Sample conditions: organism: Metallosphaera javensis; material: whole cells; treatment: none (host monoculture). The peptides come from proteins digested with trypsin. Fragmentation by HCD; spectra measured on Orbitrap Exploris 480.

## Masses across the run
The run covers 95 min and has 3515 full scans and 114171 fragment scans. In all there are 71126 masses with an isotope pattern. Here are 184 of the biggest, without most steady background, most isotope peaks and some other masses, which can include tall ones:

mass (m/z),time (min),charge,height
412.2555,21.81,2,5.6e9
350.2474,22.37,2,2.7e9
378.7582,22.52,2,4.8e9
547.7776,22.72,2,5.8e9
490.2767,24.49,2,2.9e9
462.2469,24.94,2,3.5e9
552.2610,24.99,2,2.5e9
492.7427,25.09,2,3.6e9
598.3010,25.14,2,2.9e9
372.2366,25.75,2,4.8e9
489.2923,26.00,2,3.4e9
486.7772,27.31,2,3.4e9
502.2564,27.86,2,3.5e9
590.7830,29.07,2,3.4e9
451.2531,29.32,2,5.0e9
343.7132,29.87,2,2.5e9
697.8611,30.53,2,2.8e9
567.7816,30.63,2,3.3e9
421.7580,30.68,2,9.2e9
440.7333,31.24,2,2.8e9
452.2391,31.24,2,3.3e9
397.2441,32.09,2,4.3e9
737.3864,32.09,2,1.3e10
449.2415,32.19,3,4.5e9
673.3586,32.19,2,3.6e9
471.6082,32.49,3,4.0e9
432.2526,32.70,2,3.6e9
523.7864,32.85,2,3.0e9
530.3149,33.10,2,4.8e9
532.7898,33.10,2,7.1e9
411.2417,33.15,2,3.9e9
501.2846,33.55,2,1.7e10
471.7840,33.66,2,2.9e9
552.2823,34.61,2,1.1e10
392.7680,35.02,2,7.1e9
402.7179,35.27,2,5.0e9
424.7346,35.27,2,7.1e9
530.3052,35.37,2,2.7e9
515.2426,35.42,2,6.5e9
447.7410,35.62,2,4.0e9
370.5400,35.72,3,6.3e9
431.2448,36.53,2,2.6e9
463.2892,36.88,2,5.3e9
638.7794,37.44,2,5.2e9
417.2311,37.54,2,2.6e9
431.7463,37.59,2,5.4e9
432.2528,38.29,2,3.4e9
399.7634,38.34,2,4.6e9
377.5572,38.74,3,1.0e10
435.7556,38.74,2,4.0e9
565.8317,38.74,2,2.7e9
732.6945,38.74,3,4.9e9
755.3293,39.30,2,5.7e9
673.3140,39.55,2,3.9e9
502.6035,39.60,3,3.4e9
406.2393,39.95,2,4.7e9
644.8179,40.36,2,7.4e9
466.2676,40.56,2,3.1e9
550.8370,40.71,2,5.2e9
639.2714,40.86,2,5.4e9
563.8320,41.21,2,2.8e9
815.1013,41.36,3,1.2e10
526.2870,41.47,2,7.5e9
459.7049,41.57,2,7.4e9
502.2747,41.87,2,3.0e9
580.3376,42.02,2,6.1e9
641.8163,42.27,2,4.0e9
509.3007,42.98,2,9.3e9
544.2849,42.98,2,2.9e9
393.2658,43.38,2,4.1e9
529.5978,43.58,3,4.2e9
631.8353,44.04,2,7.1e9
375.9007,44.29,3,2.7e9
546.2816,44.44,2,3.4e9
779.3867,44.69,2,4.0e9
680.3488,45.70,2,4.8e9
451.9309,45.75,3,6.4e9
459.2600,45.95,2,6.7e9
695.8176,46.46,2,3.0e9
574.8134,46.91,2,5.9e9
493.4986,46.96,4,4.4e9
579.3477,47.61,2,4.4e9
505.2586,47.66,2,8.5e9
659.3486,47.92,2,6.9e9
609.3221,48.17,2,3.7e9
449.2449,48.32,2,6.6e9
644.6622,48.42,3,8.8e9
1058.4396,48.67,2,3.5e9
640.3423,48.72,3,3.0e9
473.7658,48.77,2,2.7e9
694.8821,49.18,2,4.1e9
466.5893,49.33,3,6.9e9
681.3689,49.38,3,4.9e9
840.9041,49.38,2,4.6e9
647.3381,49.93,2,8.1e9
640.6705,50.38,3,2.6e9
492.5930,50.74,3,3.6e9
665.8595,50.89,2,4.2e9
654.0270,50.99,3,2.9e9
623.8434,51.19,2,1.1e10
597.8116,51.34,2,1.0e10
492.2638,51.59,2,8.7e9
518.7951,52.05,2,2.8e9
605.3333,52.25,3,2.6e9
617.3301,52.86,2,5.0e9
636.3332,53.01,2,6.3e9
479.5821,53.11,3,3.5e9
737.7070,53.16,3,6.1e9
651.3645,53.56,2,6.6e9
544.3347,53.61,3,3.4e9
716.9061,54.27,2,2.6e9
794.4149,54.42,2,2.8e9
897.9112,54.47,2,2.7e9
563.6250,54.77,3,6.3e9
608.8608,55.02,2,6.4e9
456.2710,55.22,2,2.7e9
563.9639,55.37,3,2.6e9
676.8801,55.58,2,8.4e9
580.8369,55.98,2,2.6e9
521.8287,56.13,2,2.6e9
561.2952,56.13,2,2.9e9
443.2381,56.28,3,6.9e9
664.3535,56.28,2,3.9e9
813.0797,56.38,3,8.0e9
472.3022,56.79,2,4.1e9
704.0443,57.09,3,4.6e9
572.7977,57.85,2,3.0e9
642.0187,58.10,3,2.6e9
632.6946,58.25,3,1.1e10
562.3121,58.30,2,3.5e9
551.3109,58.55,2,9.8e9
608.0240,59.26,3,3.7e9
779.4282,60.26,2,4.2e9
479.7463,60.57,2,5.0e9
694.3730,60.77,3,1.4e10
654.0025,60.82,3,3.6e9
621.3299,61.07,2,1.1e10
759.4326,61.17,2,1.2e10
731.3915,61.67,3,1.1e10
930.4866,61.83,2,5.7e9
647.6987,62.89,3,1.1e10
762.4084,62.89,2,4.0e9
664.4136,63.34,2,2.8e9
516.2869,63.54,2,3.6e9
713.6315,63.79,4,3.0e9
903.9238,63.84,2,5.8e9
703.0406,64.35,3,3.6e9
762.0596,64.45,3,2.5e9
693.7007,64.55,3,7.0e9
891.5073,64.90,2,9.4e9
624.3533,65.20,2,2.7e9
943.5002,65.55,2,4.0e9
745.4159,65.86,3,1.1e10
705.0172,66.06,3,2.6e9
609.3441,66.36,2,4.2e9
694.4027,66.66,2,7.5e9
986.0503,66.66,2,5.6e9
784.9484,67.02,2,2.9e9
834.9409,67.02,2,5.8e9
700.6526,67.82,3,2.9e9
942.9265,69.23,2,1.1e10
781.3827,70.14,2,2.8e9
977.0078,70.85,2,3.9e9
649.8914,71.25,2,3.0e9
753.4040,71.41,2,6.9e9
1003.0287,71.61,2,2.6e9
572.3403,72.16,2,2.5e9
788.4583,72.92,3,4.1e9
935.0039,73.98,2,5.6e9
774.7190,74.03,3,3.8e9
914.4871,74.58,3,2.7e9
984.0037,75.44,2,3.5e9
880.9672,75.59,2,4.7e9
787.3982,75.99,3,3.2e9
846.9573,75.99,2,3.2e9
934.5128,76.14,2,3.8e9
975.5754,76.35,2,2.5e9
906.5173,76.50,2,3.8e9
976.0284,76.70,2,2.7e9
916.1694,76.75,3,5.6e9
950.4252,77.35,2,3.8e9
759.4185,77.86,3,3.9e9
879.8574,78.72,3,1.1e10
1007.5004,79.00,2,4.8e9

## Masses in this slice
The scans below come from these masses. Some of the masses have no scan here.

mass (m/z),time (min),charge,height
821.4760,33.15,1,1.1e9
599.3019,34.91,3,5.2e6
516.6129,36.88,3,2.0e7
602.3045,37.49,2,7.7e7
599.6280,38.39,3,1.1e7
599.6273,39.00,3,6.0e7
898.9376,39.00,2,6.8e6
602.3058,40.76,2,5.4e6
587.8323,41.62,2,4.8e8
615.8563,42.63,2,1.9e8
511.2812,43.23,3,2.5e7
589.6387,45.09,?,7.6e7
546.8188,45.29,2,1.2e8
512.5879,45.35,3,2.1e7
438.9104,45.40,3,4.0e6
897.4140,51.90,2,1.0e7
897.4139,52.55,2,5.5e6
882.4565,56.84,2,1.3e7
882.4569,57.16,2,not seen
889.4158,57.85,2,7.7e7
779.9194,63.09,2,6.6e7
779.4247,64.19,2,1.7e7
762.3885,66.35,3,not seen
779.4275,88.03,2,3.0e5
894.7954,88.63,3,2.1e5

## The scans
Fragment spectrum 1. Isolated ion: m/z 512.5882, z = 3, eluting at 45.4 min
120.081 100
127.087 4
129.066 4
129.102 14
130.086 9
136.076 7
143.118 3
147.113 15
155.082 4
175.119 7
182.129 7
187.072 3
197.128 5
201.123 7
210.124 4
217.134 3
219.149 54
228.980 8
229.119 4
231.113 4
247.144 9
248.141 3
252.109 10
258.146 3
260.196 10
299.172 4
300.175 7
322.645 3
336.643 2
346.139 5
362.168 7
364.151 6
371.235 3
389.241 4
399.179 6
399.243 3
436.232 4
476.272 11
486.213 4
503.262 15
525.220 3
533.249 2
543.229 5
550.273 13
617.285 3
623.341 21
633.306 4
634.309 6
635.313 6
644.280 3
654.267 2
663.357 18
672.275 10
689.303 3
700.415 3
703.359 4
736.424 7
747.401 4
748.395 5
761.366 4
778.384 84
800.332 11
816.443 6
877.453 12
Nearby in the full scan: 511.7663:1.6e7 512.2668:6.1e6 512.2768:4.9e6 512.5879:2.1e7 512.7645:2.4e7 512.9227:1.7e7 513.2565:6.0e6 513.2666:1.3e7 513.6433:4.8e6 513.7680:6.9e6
Identified fragments: {"imm. F": 120.081, "y1-H2O": 129.102, "y1-NH3": 130.086, "y1": 147.113, "b3": 252.109, "y2": 260.196, "b7²⁺": 336.643, "internal-FSE-H2O": 346.139, "internal-FSE": 364.151, "y3-H2O": 371.235, "y3": 389.241, "b4": 399.179, "y4": 476.272, "b5": 486.213, "b6-H2O": 525.220, "b6": 543.229, "y5": 623.341, "y11-NH3²⁺": 634.309, "a7": 644.280, "b7-H2O": 654.267, "b7": 672.275, "y6": 736.424, "b8": 800.332}
Interpretation: GGHFSGEQIFSELK
Reliability: near certain
Not ruled out: none found
Likely interfering peptide: FVDINNFR, 2+, precursor 512.76. Ions: y1 175.119, b2 247.144, y3 436.232, y4 550.273, y5 663.357, y6 778.384, y7 877.453

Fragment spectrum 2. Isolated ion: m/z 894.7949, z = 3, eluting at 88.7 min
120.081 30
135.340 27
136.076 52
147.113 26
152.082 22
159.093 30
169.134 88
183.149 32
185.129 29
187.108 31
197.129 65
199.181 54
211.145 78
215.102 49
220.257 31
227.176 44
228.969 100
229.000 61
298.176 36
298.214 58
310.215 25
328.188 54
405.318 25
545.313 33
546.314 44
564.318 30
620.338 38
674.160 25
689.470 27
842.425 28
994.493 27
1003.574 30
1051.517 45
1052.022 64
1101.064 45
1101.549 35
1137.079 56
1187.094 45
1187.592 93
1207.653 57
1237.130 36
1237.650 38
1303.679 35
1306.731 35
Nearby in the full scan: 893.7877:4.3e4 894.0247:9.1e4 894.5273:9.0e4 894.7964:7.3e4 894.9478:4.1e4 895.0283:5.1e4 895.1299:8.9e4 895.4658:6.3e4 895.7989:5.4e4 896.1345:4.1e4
Identified fragments: none made
Interpretation: no reliable match

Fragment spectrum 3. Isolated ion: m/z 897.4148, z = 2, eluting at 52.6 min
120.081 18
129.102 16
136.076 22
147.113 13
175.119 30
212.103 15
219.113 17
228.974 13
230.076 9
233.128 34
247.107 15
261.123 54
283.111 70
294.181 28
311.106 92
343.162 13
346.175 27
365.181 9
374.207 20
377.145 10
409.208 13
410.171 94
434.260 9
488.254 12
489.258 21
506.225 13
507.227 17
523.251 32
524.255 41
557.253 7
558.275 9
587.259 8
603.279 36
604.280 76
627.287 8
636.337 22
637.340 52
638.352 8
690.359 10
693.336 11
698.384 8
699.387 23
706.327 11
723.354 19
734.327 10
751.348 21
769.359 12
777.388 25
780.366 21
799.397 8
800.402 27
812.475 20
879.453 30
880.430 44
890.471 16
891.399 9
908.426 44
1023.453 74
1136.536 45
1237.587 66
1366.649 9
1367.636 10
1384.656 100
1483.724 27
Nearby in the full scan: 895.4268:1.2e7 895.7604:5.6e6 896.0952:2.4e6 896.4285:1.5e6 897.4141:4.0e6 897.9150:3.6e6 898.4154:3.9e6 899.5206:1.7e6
Identified fragments: {"imm. F": 120.081, "imm. Y": 136.076, "y1": 175.119, "b2-CH4SO": 247.107, "a2": 283.111, "b2": 311.106, "b3-CH4SO": 346.175, "b3": 410.171, "y6": 693.336, "y7": 780.366, "y8-NH3": 891.399, "y8": 908.426, "y9": 1023.453, "y10": 1136.536, "y11": 1237.587, "y12-H2O": 1366.649, "y12-NH3": 1367.636, "y12": 1384.656, "y13": 1483.724}
Interpretation: M(+15.99)YVFTIDQSSSNMVR
Reliability: near certain
Not ruled out: none found

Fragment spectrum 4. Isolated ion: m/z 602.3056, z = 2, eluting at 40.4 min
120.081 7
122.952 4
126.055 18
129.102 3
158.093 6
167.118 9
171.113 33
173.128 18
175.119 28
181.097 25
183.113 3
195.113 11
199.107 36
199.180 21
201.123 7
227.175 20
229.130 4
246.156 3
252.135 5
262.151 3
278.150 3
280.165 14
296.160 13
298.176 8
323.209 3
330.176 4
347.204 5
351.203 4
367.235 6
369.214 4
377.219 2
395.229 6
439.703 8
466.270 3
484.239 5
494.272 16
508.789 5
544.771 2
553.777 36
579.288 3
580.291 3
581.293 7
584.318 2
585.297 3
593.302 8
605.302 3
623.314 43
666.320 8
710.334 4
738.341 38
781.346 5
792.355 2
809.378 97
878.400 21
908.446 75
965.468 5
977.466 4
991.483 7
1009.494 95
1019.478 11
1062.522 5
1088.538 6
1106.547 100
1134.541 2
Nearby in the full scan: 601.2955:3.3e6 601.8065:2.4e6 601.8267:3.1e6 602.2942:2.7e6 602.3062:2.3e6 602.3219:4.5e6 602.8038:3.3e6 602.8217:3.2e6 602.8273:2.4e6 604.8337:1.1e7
Identified fragments: {"imm. F": 120.081, "y1-NH3": 158.093, "a2": 167.118, "internal-VA": 171.113, "internal-TV-CO": 173.128, "y1": 175.119, "internal-PT-H2O": 181.097, "internal-TV-H2O": 183.113, "b2": 195.113, "internal-PT": 199.107, "internal-TV": 201.123, "y2-NH3": 229.130, "y2": 246.156, "b3-H2O": 278.150, "internal-PTV-H2O": 280.165, "b3": 296.160, "internal-PTV": 298.176, "y3-NH3": 330.176, "y3": 347.204, "a4": 367.235, "internal-PTVA": 369.214, "b4-H2O": 377.219, "b4": 395.229, "b5": 466.270, "internal-PTVAD": 484.239, "y4": 494.272, "y10-H2O²⁺": 544.771, "y10²⁺": 553.777, "b6": 581.293, "p-H2O²⁺": 593.302, "y5-H2O": 605.302, "y5": 623.314, "b7": 710.334, "y6": 738.341, "y7-NH3": 792.355, "y7": 809.378, "y8": 908.446, "y9-H2O": 991.483, "y9": 1009.494, "y10-H2O": 1088.538, "y10": 1106.547}
Interpretation: PPTVADEFTAR
Reliability: near certain
Not ruled out: none found

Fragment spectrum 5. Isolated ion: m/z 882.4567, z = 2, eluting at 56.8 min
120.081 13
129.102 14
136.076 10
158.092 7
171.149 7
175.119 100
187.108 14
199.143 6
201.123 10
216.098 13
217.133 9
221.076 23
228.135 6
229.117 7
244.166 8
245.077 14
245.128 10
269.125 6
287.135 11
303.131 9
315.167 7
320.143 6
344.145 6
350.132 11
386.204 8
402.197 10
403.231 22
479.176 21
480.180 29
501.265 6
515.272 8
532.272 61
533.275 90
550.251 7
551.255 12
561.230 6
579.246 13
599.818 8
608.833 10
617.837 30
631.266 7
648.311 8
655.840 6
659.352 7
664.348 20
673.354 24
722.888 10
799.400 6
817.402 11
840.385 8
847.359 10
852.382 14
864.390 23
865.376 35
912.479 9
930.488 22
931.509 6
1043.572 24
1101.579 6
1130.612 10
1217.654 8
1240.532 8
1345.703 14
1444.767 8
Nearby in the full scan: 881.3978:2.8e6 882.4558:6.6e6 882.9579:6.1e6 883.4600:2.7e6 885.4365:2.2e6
Identified fragments: {"imm. F": 120.081, "a2": 217.133, "y2": 221.076, "b2": 245.128, "internal-SSQ": 303.131, "internal-SQV": 315.167, "y3": 320.143, "internal-SSQV": 402.197, "b12-H2O²⁺": 664.348, "b12²⁺": 673.354, "b13²⁺": 722.888, "b7-H2O": 799.400, "b7": 817.402, "b8-H2O": 912.479, "b8": 930.488, "b9": 1043.572, "b10": 1130.612, "b11": 1217.654, "b12": 1345.703, "b13": 1444.767}
Interpretation: FPVDKETILSSQVVSD
Reliability: near certain
Not ruled out: none found

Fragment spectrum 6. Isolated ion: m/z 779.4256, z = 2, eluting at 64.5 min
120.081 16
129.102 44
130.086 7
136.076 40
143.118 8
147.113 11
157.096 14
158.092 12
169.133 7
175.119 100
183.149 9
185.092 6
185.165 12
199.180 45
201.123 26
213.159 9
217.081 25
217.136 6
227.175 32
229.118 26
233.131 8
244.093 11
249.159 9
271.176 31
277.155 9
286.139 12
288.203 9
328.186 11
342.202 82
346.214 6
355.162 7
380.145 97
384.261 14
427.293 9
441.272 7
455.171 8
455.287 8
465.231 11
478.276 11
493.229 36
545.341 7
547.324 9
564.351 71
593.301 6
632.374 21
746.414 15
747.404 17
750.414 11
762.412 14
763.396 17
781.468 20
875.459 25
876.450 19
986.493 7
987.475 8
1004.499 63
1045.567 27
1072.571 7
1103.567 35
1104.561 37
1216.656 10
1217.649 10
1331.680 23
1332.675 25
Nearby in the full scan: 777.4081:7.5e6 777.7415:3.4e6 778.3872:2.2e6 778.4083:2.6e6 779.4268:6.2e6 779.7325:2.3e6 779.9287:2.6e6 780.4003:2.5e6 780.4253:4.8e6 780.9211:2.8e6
Identified fragments: {"y1-NH3": 158.092, "y1": 175.119, "a2": 199.180, "b2": 227.175, "internal-DLV": 328.186, "b3": 342.202, "a4": 427.293, "internal-LDLV": 441.272, "b4": 455.287, "y5": 545.341, "y6": 632.374, "y7": 746.414, "y8": 875.459, "y9-H2O": 986.493, "y9-NH3": 987.475, "y9": 1004.499, "y10": 1103.567, "y11": 1216.656, "y11+i": 1217.649, "y12": 1331.680, "y12+i": 1332.675}
Interpretation: LLDLVEENSGLTVR
Reliability: near certain
Not ruled out: none found

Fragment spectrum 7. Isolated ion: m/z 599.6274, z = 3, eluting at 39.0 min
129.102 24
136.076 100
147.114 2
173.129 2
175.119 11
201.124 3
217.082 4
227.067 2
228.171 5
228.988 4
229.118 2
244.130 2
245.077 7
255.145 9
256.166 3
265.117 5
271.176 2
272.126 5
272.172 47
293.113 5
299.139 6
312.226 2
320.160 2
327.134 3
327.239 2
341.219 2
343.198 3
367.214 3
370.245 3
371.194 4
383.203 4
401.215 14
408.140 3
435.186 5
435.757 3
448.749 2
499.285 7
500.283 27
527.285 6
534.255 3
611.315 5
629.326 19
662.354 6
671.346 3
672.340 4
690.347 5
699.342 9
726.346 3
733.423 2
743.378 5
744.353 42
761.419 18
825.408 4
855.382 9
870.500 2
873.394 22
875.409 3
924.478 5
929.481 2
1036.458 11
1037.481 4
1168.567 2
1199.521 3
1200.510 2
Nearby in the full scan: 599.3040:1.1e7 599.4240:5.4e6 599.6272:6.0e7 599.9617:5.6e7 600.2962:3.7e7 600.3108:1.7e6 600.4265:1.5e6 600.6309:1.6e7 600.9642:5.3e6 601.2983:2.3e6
Identified fragments: {"imm. Y": 136.076, "y1": 175.119, "internal-EV-CO": 201.124, "internal-ED-CO": 217.082, "internal-ED-H2O": 227.067, "b2": 228.171, "internal-EV": 229.118, "internal-ED": 245.077, "y2-NH3": 255.145, "internal-YE-CO": 265.117, "internal-VN(+0.98)G": 272.126, "y2": 272.172, "internal-YE": 293.113, "internal-YY-CO": 299.139, "internal-GVY": 320.160, "internal-YY": 327.134, "b3": 327.239, "internal-KVN(+0.98)": 343.198, "internal-VN(+0.98)GV": 371.194, "y3-H2O": 383.203, "y3": 401.215, "internal-YED": 408.140, "internal-N(+0.98)GVY": 435.186, "b5": 499.285, "y4": 500.283, "y5-H2O": 611.315, "y5": 629.326, "y6-H2O": 726.346, "a7": 733.423, "y6": 744.353, "b7": 761.419, "y7-H2O": 855.382, "y7": 873.394, "b8": 924.478, "y8": 1036.458, "y9": 1199.521}
Interpretation: VKVN(+0.98)GVYYEDEVEPR
Reliability: very likely
Not ruled out: none found

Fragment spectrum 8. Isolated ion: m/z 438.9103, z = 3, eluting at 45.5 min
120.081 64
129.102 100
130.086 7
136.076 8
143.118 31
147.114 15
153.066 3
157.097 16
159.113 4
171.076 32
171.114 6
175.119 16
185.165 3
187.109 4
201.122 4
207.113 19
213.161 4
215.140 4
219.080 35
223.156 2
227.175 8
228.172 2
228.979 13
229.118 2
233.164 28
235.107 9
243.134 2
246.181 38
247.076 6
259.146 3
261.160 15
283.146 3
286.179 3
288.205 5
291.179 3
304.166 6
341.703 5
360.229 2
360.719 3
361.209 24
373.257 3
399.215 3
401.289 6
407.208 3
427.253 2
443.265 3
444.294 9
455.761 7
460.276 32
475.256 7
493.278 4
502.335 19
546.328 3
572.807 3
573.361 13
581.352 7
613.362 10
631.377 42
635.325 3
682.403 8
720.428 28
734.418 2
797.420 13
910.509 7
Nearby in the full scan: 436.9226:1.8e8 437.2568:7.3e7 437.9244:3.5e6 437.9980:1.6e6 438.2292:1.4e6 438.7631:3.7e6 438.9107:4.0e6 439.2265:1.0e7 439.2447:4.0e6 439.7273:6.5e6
Identified fragments: {"imm. F": 120.081, "a2": 143.118, "b2": 171.114, "y1": 175.119, "y5²⁺": 291.179, "y6²⁺": 341.703, "y3": 373.257, "y7²⁺": 399.215, "y4": 444.294, "y8²⁺": 455.761, "y10²⁺": 572.807, "y5": 581.352, "y6": 682.403, "y7": 797.420, "y8": 910.509}
Interpretation: GLSFLDTHAVVR
Reliability: near certain
Not ruled out: none found

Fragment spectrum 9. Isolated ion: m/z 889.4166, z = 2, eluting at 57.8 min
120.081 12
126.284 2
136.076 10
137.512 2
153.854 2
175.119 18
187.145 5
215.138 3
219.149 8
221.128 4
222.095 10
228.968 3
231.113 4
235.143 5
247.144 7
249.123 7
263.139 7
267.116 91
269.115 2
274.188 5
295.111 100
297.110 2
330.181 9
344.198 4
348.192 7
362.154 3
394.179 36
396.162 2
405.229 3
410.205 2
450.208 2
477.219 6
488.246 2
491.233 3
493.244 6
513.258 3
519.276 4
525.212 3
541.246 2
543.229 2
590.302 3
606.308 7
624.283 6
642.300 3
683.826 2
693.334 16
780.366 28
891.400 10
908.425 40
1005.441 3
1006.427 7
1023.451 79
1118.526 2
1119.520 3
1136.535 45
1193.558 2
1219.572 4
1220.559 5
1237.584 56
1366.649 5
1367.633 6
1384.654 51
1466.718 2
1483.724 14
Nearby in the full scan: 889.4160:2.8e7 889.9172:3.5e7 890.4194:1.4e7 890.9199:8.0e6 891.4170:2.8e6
Relative to scan 3, the neutral mass is about 16.00 Da lighter. Recurring here: scan 3's y6, y7, y8, y9, y10, y11, y12 and y13. Shifted by that mass: that scan's b2 to 295.111, b3 to 394.179.
Identified fragments: {"imm. F": 120.081, "imm. Y": 136.076, "y1": 175.119, "internal-TI-CO": 187.145, "internal-TI": 215.138, "internal-VF-CO": 219.149, "internal-FT-CO": 221.128, "internal-FT-H2O": 231.113, "internal-YV-CO": 235.143, "internal-VF": 247.144, "internal-FT": 249.123, "internal-YV": 263.139, "a2": 267.116, "y2": 274.188, "b2": 295.111, "internal-VFT-H2O": 330.181, "internal-VFT": 348.192, "b3": 394.179, "y3": 405.229, "internal-YVF": 410.205, "b4": 541.246, "y5": 606.308, "b5-H2O": 624.283, "b5": 642.300, "y12-H2O²⁺": 683.826, "y6": 693.334, "y7": 780.366, "y8-NH3": 891.400, "y8": 908.425, "y9-H2O": 1005.441, "y9-NH3": 1006.427, "y9": 1023.451, "y10-H2O": 1118.526, "y10": 1136.535, "y11-H2O": 1219.572, "y11-NH3": 1220.559, "y11": 1237.584, "y12-H2O": 1366.649, "y12-NH3": 1367.633, "y12": 1384.654, "y13": 1483.724}
Interpretation: MYVFTIDQSSSNMVR
Reliability: near certain
Not ruled out: none found

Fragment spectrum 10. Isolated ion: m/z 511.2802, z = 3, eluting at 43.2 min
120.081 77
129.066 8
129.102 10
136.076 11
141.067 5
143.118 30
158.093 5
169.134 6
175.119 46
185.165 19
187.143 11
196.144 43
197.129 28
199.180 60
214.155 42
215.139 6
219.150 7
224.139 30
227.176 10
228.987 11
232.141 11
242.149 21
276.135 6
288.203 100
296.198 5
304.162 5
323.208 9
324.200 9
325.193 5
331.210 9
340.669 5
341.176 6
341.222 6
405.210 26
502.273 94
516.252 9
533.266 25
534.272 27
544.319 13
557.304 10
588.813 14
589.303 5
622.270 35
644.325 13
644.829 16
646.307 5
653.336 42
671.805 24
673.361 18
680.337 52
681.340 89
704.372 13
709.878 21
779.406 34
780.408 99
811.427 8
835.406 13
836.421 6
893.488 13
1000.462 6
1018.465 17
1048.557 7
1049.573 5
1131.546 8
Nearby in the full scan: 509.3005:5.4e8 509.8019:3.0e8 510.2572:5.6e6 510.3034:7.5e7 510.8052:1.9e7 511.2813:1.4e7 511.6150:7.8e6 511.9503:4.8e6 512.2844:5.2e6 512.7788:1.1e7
Identified fragments: {"imm. F": 120.081, "y1-NH3": 158.093, "y1": 175.119, "a2": 199.180, "b2": 227.176, "y2": 288.203, "y5": 557.304, "y10²⁺": 588.813, "y11-H2O²⁺": 644.325, "y11-NH3²⁺": 644.829, "y11²⁺": 653.336, "y6": 704.372, "y12²⁺": 709.878, "y7": 835.406, "y9": 1048.557}
Interpretation: LIEQAK(+14.02)MFGPDIR
Reliability: very likely
Not ruled out: none found

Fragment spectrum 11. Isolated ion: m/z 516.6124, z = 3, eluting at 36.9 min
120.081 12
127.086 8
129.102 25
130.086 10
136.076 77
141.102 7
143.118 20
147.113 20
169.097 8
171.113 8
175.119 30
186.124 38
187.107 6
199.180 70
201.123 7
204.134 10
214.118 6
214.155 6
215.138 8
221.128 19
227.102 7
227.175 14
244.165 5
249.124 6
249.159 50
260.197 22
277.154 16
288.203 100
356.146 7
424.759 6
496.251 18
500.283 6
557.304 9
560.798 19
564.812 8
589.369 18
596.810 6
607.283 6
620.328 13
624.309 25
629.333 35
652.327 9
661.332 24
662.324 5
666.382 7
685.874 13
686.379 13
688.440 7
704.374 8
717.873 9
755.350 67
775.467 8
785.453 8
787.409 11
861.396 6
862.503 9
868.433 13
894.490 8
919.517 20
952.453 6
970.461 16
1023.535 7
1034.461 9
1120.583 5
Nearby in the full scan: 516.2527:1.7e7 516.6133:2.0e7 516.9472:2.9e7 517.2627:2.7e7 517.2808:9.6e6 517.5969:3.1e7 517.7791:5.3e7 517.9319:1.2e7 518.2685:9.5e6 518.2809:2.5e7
Against scan 10, this peptide measures about 16.00 Da heavier. Shared peaks include scan 10's b2, y1, y2, y5 and y6. Shifted by that mass, divided by the ion's charge: that scan's y10²⁺ to 596.810, y11²⁺ to 661.332, y12²⁺ to 717.873.
Identified fragments: {"imm. F": 120.081, "y1": 175.119, "a2": 199.180, "b2": 227.175, "y2": 288.203, "y4": 500.283, "y5": 557.304, "y10-CH4SO²⁺": 564.812, "y10²⁺": 596.810, "y11-CH4SO²⁺": 629.333, "y11-H2O²⁺": 652.327, "y11²⁺": 661.332, "y12-CH4SO²⁺": 685.874, "y12-CH4SO²⁺+i": 686.379, "y6": 704.374, "y12²⁺": 717.873, "y7-CH4SO": 787.409}
Interpretation: LIEQAK(+14.02)M(+15.99)FGPDIR
Reliability: very likely
Not ruled out: none found

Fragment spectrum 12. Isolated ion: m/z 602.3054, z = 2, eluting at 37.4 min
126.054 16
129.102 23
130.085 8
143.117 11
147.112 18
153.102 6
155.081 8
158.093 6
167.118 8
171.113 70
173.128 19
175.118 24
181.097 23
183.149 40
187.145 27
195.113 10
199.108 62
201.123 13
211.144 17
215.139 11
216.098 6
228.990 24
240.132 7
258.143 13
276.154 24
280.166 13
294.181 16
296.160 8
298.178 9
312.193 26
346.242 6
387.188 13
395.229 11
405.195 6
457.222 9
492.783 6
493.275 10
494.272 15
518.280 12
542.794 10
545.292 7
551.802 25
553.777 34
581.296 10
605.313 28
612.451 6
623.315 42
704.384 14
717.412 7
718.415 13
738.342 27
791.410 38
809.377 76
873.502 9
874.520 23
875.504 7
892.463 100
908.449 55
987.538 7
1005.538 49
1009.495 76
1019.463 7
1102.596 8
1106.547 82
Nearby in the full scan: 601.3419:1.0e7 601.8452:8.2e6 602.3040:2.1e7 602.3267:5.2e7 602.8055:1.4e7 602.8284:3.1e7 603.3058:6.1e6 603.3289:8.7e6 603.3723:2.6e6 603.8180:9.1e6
The same precursor as scan 4, but 3 min earlier. Recurring here: that scan's y4, y5, y6, y7, y8, y9, y10 and y10²⁺.
Identified fragments: {"y1-NH3": 158.093, "a2": 167.118, "y1": 175.118, "b2": 195.113, "internal-PTV-H2O": 280.166, "b3": 296.160, "internal-PTV": 298.178, "internal-TVAD": 387.188, "b4": 395.229, "y7²⁺": 405.195, "y4": 494.272, "y10²⁺": 553.777, "b6": 581.296, "y5": 623.315, "y6": 738.342, "y7": 809.377, "y8": 908.449, "y9": 1009.495, "y10": 1106.547}
Interpretation: PPTVADEFTAR
Reliability: near certain
Not ruled out: none found

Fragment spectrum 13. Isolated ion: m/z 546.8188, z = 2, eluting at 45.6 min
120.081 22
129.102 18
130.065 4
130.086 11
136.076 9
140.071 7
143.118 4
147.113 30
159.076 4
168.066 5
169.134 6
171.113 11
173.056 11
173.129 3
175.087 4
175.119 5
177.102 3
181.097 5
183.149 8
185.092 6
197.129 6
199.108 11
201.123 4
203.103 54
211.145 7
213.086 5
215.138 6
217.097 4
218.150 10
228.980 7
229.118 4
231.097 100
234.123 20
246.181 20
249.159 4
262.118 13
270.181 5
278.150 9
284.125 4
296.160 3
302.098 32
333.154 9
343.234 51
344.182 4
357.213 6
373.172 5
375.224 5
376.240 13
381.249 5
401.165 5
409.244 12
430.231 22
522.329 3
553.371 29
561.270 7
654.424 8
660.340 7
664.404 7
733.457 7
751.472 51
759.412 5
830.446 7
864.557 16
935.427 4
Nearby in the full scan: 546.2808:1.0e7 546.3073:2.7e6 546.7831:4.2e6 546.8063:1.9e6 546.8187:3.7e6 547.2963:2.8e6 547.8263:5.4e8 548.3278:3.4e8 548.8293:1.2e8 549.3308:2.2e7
Identified fragments: {"y1-H2O": 129.102, "y1-NH3": 130.086, "imm. Y": 136.076, "y1": 147.113, "a2": 173.129, "b2": 201.123, "y2": 218.150}
Interpretation: LSEIYGVIAK
Reliability: very likely
Not ruled out: none found

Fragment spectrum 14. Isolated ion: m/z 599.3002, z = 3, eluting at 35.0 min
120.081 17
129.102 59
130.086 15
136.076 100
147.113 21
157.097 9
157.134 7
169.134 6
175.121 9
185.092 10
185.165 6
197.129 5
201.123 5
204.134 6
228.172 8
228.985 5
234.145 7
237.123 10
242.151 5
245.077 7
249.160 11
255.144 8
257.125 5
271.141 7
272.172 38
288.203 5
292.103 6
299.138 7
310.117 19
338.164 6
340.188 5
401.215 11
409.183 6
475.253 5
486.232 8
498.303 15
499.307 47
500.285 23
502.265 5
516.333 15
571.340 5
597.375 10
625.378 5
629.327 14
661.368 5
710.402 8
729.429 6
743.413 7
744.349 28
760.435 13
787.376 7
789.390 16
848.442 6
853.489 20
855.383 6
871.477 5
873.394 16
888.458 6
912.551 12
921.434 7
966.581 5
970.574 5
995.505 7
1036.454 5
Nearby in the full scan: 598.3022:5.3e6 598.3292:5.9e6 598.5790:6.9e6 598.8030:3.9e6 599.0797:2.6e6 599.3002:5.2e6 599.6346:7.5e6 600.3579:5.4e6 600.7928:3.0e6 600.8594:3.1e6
Compared with scan 7, this peptide measures about 0.98 Da lighter. Shared peaks include that scan's y1, y2, y3, y4, y5, y6, y7 and y8. Moved by the same mass: scan 7's b5 to 498.303, b7 to 760.435.
Identified fragments: {"imm. Y": 136.076, "y1": 175.121, "b2": 228.172, "y2-NH3": 255.144, "internal-VNG": 271.141, "y2": 272.172, "y3": 401.215, "b5": 498.303, "y4": 500.285, "b6": 597.375, "y5": 629.327, "b7-NH3": 743.413, "y6": 744.349, "b7": 760.435, "y7-H2O": 855.383, "y7": 873.394, "y8": 1036.454}
Interpretation: VKVNGVYYEDEVEPR
Reliability: near certain
Not ruled out: none found

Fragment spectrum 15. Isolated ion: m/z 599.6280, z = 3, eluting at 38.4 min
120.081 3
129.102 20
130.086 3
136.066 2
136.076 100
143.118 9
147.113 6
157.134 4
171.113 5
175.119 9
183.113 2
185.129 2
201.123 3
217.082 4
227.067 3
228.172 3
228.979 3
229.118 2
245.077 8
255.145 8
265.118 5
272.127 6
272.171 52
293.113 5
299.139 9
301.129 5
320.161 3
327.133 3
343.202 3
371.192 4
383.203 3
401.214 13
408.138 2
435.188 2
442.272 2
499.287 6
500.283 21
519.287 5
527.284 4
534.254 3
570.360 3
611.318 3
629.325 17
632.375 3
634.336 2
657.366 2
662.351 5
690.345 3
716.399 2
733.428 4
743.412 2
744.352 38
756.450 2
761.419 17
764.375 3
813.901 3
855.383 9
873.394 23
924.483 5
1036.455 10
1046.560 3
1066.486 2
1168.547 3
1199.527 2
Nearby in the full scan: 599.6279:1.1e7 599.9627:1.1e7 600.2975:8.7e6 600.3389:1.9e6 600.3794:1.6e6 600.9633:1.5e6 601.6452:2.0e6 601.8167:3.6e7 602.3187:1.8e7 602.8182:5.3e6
The same precursor as scan 7. The peaks in common include that scan's y2, y3, y4, y5, y6, y7, y8 and y9.
Identified fragments: {"imm. Y": 136.076, "y1": 175.119, "internal-EV-CO": 201.123, "internal-ED-CO": 217.082, "internal-ED-H2O": 227.067, "b2": 228.172, "internal-EV": 229.118, "internal-ED": 245.077, "y2-NH3": 255.145, "internal-YE-CO": 265.118, "y2": 272.171, "internal-YE": 293.113, "internal-YY-CO": 299.139, "internal-GVY": 320.161, "internal-YY": 327.133, "internal-VN(+0.98)GV": 371.192, "y3-H2O": 383.203, "y3": 401.214, "internal-YED": 408.138, "internal-N(+0.98)GVY": 435.188, "b5": 499.287, "y4": 500.283, "y5-H2O": 611.318, "y5": 629.325, "a7": 733.428, "b7-H2O": 743.412, "y6": 744.352, "b7": 761.419, "y7-H2O": 855.383, "y7": 873.394, "b8": 924.483, "y8": 1036.455, "b10": 1168.547, "y9": 1199.527}
Interpretation: VKVN(+0.98)GVYYEDEVEPR
Reliability: very likely
Not ruled out: none found

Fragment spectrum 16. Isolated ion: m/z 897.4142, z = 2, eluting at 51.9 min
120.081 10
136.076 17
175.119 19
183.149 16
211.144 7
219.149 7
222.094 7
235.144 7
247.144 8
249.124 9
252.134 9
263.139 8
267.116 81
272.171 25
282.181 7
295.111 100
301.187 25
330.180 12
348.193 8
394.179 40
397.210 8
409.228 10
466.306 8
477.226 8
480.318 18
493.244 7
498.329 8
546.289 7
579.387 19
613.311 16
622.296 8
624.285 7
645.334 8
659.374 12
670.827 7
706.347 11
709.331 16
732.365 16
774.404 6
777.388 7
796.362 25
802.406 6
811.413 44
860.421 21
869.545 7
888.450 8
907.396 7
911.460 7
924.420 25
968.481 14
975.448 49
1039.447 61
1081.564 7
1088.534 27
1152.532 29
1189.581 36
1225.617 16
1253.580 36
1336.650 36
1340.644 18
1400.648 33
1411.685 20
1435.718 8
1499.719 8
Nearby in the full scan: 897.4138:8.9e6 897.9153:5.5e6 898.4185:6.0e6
Relative to scan 9, this peptide measures about 16.00 Da heavier. Recurring here: that scan's b2, b3 and y1. Shifted by that mass: scan 9's y5 to 622.296, y6 to 709.331, y7 to 796.362, y8 to 924.420, y9 to 1039.447.
Identified fragments: {"imm. F": 120.081, "imm. Y": 136.076, "y1": 175.119, "internal-VF-CO": 219.149, "internal-YV-CO": 235.144, "internal-VF": 247.144, "internal-FT": 249.124, "internal-YV": 263.139, "a2": 267.116, "b2": 295.111, "internal-VFT-H2O": 330.180, "internal-VFT": 348.193, "b3": 394.179, "y5": 622.296, "b5-H2O": 624.285, "y6-CH4SO": 645.334, "y6": 709.331, "y7-CH4SO": 732.365, "y7": 796.362, "y8-CH4SO": 860.421, "y8-NH3": 907.396, "y8": 924.420, "y9-CH4SO": 975.448, "y9": 1039.447, "y10-CH4SO": 1088.534, "y10": 1152.532, "y11-CH4SO": 1189.581, "y11": 1253.580, "y12-CH4SO": 1336.650, "y12": 1400.648, "y13-CH4SO": 1435.718, "y13": 1499.719}
Interpretation: MYVFTIDQSSSNM(+15.99)VR
Reliability: near certain
Not ruled out: none found

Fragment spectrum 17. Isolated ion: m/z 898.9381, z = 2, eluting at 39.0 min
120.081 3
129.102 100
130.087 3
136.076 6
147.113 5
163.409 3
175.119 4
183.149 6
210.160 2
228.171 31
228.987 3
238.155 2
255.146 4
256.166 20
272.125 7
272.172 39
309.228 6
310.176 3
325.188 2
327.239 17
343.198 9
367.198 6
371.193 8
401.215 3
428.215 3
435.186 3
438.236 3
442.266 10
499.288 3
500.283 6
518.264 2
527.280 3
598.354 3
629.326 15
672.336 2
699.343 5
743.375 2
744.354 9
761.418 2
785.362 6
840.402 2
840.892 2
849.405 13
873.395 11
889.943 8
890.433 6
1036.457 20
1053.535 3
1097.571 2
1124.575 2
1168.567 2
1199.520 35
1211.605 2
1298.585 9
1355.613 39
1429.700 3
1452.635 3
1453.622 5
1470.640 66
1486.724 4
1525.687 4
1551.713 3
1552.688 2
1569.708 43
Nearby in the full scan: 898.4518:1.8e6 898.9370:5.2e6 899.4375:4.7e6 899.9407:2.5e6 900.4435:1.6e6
Same neutral mass as scan 15, at another charge. The peaks in common include scan 15's y2, y3, y4, y5, y6, y7, y8 and y9.
Identified fragments: {"imm. Y": 136.076, "y1": 175.119, "b2-H2O": 210.160, "b2": 228.171, "y2-NH3": 255.146, "internal-VN(+0.98)G": 272.125, "y2": 272.172, "b3-H2O": 309.228, "b3": 327.239, "internal-KVN(+0.98)": 343.198, "internal-VN(+0.98)GV": 371.193, "y3": 401.215, "internal-N(+0.98)GVY": 435.186, "b4": 442.266, "b5": 499.288, "y4": 500.283, "b9-H2O²⁺": 518.264, "b6": 598.354, "y5": 629.326, "y6": 744.354, "b7": 761.418, "y13²⁺": 785.362, "y14-H2O²⁺": 840.402, "y14-NH3²⁺": 840.892, "y14²⁺": 849.405, "y7": 873.395, "p-H2O²⁺": 889.943, "p-NH3²⁺": 890.433, "y8": 1036.457, "b9": 1053.535, "y9": 1199.520, "y10": 1298.585, "y11": 1355.613, "y12-H2O": 1452.635, "y12-NH3": 1453.622, "y12": 1470.640, "y13-NH3": 1552.688, "y13": 1569.708}
Interpretation: VKVN(+0.98)GVYYEDEVEPR
Reliability: near certain
Not ruled out: none found

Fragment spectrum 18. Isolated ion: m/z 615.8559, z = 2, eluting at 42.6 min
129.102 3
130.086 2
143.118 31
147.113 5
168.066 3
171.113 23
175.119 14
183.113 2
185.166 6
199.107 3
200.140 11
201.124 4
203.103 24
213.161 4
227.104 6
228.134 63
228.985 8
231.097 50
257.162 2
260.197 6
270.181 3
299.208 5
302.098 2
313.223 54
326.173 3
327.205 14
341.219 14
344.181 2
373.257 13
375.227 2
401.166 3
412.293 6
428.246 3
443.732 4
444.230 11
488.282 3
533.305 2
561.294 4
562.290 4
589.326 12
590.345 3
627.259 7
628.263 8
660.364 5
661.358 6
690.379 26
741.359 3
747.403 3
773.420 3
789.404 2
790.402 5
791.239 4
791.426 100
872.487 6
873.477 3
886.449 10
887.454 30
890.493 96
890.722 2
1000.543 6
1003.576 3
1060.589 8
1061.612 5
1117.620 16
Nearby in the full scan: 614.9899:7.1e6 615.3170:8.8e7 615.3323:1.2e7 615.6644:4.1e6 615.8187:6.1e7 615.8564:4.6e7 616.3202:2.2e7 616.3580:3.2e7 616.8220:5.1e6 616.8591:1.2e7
Identified fragments: {"a2": 143.118, "b2": 171.113, "y1": 175.119, "internal-VT-H2O": 183.113, "internal-IV-CO": 185.166, "a3": 200.140, "internal-VT": 201.124, "internal-TT": 203.103, "internal-IV": 213.161, "b3": 228.134, "y2-NH3": 257.162, "internal-GIV": 270.181, "a4": 313.223, "internal-GGIV": 327.205, "b4": 341.219, "y3": 373.257, "y4": 488.282, "y5": 589.326, "y6": 690.379, "y7-H2O": 773.420, "y7": 791.426, "y8-H2O": 872.487, "y8": 890.493, "y9": 1003.576, "y11": 1117.620}
Interpretation: LGGIVTTTDVVR
Reliability: near certain
Not ruled out: none found

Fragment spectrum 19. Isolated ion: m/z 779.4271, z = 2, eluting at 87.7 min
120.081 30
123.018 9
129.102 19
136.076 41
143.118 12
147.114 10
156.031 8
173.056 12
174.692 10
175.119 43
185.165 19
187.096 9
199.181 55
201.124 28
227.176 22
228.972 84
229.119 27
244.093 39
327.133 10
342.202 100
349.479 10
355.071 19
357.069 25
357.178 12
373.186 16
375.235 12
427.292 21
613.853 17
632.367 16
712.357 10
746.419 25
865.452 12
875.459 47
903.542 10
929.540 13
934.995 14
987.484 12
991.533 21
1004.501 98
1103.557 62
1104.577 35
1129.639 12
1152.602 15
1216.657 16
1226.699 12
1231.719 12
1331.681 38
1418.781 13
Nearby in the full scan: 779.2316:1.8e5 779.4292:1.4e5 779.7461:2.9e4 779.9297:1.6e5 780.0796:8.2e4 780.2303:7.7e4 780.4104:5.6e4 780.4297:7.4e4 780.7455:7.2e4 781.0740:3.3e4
Same precursor as scan 6, but 23 min later. Shared peaks include that scan's y1, y6, y7, y8, y9, y10, y11 and y12.
Identified fragments: {"y1": 175.119, "a2": 199.181, "internal-TV": 201.124, "b2": 227.176, "internal-LD": 229.119, "internal-EN": 244.093, "b3": 342.202, "y3": 375.235, "y6": 632.367, "y7": 746.419, "y8": 875.459, "y9-NH3": 987.484, "y9": 1004.501, "y10": 1103.557, "y11": 1216.657, "y12": 1331.681}
Interpretation: LLDLVEENSGLTVR
Reliability: near certain
Not ruled out: none found

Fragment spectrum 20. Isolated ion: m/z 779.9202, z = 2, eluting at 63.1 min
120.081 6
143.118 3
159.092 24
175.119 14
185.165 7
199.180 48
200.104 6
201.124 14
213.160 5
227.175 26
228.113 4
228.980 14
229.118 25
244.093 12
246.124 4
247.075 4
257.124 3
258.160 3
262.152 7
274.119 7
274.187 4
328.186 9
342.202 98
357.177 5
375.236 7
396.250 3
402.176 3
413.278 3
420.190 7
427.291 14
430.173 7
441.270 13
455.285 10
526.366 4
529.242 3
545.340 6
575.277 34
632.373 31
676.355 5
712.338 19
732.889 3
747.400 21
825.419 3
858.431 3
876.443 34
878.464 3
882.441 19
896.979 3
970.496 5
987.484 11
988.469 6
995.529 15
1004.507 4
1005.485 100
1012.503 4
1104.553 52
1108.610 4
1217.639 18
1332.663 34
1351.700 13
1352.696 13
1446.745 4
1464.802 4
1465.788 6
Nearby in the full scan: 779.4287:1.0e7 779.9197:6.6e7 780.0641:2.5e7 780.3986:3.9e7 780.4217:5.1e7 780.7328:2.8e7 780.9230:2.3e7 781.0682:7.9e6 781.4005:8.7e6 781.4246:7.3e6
Relative to scan 19, the neutral mass is about 0.99 Da heavier. Recurring here: that scan's b2, b3, y1, y3 and y6. Shifted by that mass: scan 19's y7 to 747.400, y8 to 876.443, y9 to 1005.485, y10 to 1104.553, y11 to 1217.639.
Identified fragments: {"y1": 175.119, "internal-LV-CO": 185.165, "a2": 199.180, "internal-TV": 201.124, "internal-LV": 213.160, "b2": 227.175, "internal-LD": 229.118, "y2": 274.187, "internal-DLV": 328.186, "b3": 342.202, "y3": 375.236, "a4": 427.291, "internal-LDLV": 441.270, "b4": 455.285, "y5": 545.340, "y6": 632.373, "y7": 747.400, "y8-H2O": 858.431, "y8": 876.443, "y9": 1005.485, "y10": 1104.553, "y11": 1217.639, "y12": 1332.663}
Interpretation: LLDLVEEN(+0.98)SGLTVR
Reliability: near certain
Not ruled out: none found

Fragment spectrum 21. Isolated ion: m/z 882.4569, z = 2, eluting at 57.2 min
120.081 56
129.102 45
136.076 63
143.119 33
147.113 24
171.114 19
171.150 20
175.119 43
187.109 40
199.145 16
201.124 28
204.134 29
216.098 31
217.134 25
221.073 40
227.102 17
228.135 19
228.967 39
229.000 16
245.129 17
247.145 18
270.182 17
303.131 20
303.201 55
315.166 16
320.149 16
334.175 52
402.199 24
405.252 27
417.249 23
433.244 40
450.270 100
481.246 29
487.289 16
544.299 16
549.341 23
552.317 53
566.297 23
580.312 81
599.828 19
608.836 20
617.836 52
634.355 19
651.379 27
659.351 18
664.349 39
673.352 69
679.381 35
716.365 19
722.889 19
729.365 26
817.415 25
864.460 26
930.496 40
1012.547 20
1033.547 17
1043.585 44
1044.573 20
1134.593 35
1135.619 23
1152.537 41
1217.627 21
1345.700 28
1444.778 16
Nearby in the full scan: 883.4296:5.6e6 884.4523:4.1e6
The same precursor as scan 5 and at about the same time. Shared peaks include that scan's b9, b11, b12, b12²⁺, b13, b13²⁺, y2 and y3.
Identified fragments: {"imm. F": 120.081, "a2": 217.134, "y2": 221.073, "b2": 245.129, "internal-SSQ": 303.131, "internal-SQV": 315.166, "y3": 320.149, "internal-SSQV": 402.199, "b12-H2O²⁺": 664.349, "b12²⁺": 673.352, "b6": 716.365, "b13²⁺": 722.889, "b7": 817.415, "b8": 930.496, "b9": 1043.585, "b11": 1217.627, "b12": 1345.700, "b13": 1444.778}
Interpretation: FPVDKETILSSQVVSD
Reliability: near certain
Not ruled out: none found

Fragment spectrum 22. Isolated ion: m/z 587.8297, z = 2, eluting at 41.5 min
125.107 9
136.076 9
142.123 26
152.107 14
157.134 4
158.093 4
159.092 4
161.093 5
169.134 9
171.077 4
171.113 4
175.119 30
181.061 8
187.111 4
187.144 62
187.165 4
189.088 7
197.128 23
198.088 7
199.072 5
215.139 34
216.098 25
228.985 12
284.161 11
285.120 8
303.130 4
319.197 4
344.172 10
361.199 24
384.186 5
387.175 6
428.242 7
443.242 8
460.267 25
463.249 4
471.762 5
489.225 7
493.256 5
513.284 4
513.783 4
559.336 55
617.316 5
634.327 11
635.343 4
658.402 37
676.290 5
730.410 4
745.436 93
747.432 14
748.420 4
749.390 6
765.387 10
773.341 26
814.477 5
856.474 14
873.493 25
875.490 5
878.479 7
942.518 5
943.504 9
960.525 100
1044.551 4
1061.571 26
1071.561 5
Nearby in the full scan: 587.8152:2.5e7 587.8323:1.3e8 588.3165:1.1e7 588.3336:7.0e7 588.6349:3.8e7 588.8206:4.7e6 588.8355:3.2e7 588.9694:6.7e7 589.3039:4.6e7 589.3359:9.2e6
Identified fragments: {"y1-NH3": 158.093, "imm. W": 159.092, "internal-TS-CO": 161.093, "internal-TS-H2O": 171.077, "y1": 175.119, "a2": 187.144, "internal-TS": 189.088, "b2-H2O": 197.128, "internal-SQ-H2O": 198.088, "b2": 215.139, "internal-SQ": 216.098, "b3-H2O": 284.161, "internal-SQS-H2O": 285.120, "internal-SQS": 303.130, "y2-NH3": 344.172, "y2": 361.199, "y7-H2O²⁺": 428.242, "y3-NH3": 443.242, "y3": 460.267, "y8-H2O²⁺": 471.762, "y4": 559.336, "y5": 658.402, "y6": 745.436, "y7-NH3": 856.474, "y7": 873.493, "y8-H2O": 942.518, "y8-NH3": 943.504, "y8": 960.525, "y9-NH3": 1044.551, "y9": 1061.571}
Interpretation: LTSQSVVVWR
Reliability: near certain
Not ruled out: none found

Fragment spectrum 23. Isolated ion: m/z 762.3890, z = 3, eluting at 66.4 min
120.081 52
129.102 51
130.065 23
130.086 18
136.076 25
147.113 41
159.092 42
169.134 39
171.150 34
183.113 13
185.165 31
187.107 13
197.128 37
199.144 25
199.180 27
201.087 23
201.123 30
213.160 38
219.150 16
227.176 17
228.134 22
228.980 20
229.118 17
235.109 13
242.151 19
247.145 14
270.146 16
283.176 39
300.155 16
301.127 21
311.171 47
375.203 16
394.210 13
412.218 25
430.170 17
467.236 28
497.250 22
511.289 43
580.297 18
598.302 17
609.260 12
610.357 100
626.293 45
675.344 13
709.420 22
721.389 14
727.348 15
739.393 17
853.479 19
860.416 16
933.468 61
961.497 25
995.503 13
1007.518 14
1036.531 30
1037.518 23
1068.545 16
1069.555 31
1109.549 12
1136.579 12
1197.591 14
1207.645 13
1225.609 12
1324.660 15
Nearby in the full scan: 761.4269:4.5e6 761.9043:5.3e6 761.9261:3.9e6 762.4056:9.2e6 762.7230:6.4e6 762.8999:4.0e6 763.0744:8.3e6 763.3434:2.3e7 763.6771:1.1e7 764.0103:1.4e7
Identified fragments: none made
Interpretation: unidentified

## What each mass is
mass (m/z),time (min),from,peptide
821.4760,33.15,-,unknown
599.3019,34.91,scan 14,VKVNGVYYEDEVEPR
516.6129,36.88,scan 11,LIEQAK(+14.02)M(+15.99)FGPDIR
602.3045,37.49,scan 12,PPTVADEFTAR
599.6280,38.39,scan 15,VKVN(+0.98)GVYYEDEVEPR
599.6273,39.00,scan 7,VKVN(+0.98)GVYYEDEVEPR
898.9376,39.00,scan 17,VKVN(+0.98)GVYYEDEVEPR
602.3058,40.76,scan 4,PPTVADEFTAR
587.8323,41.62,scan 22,LTSQSVVVWR
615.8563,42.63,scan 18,LGGIVTTTDVVR
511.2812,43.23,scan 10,LIEQAK(+14.02)MFGPDIR
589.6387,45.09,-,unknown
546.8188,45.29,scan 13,LSEIYGVIAK
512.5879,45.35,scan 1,GGHFSGEQIFSELK
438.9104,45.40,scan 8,GLSFLDTHAVVR
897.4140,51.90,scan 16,MYVFTIDQSSSNM(+15.99)VR
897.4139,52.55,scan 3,M(+15.99)YVFTIDQSSSNMVR
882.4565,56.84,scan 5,FPVDKETILSSQVVSD
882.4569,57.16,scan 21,FPVDKETILSSQVVSD
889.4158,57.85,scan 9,MYVFTIDQSSSNMVR
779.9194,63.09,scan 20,LLDLVEEN(+0.98)SGLTVR
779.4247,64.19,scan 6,LLDLVEENSGLTVR
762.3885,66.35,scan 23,unknown
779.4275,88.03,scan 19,LLDLVEENSGLTVR
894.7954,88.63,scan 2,unknown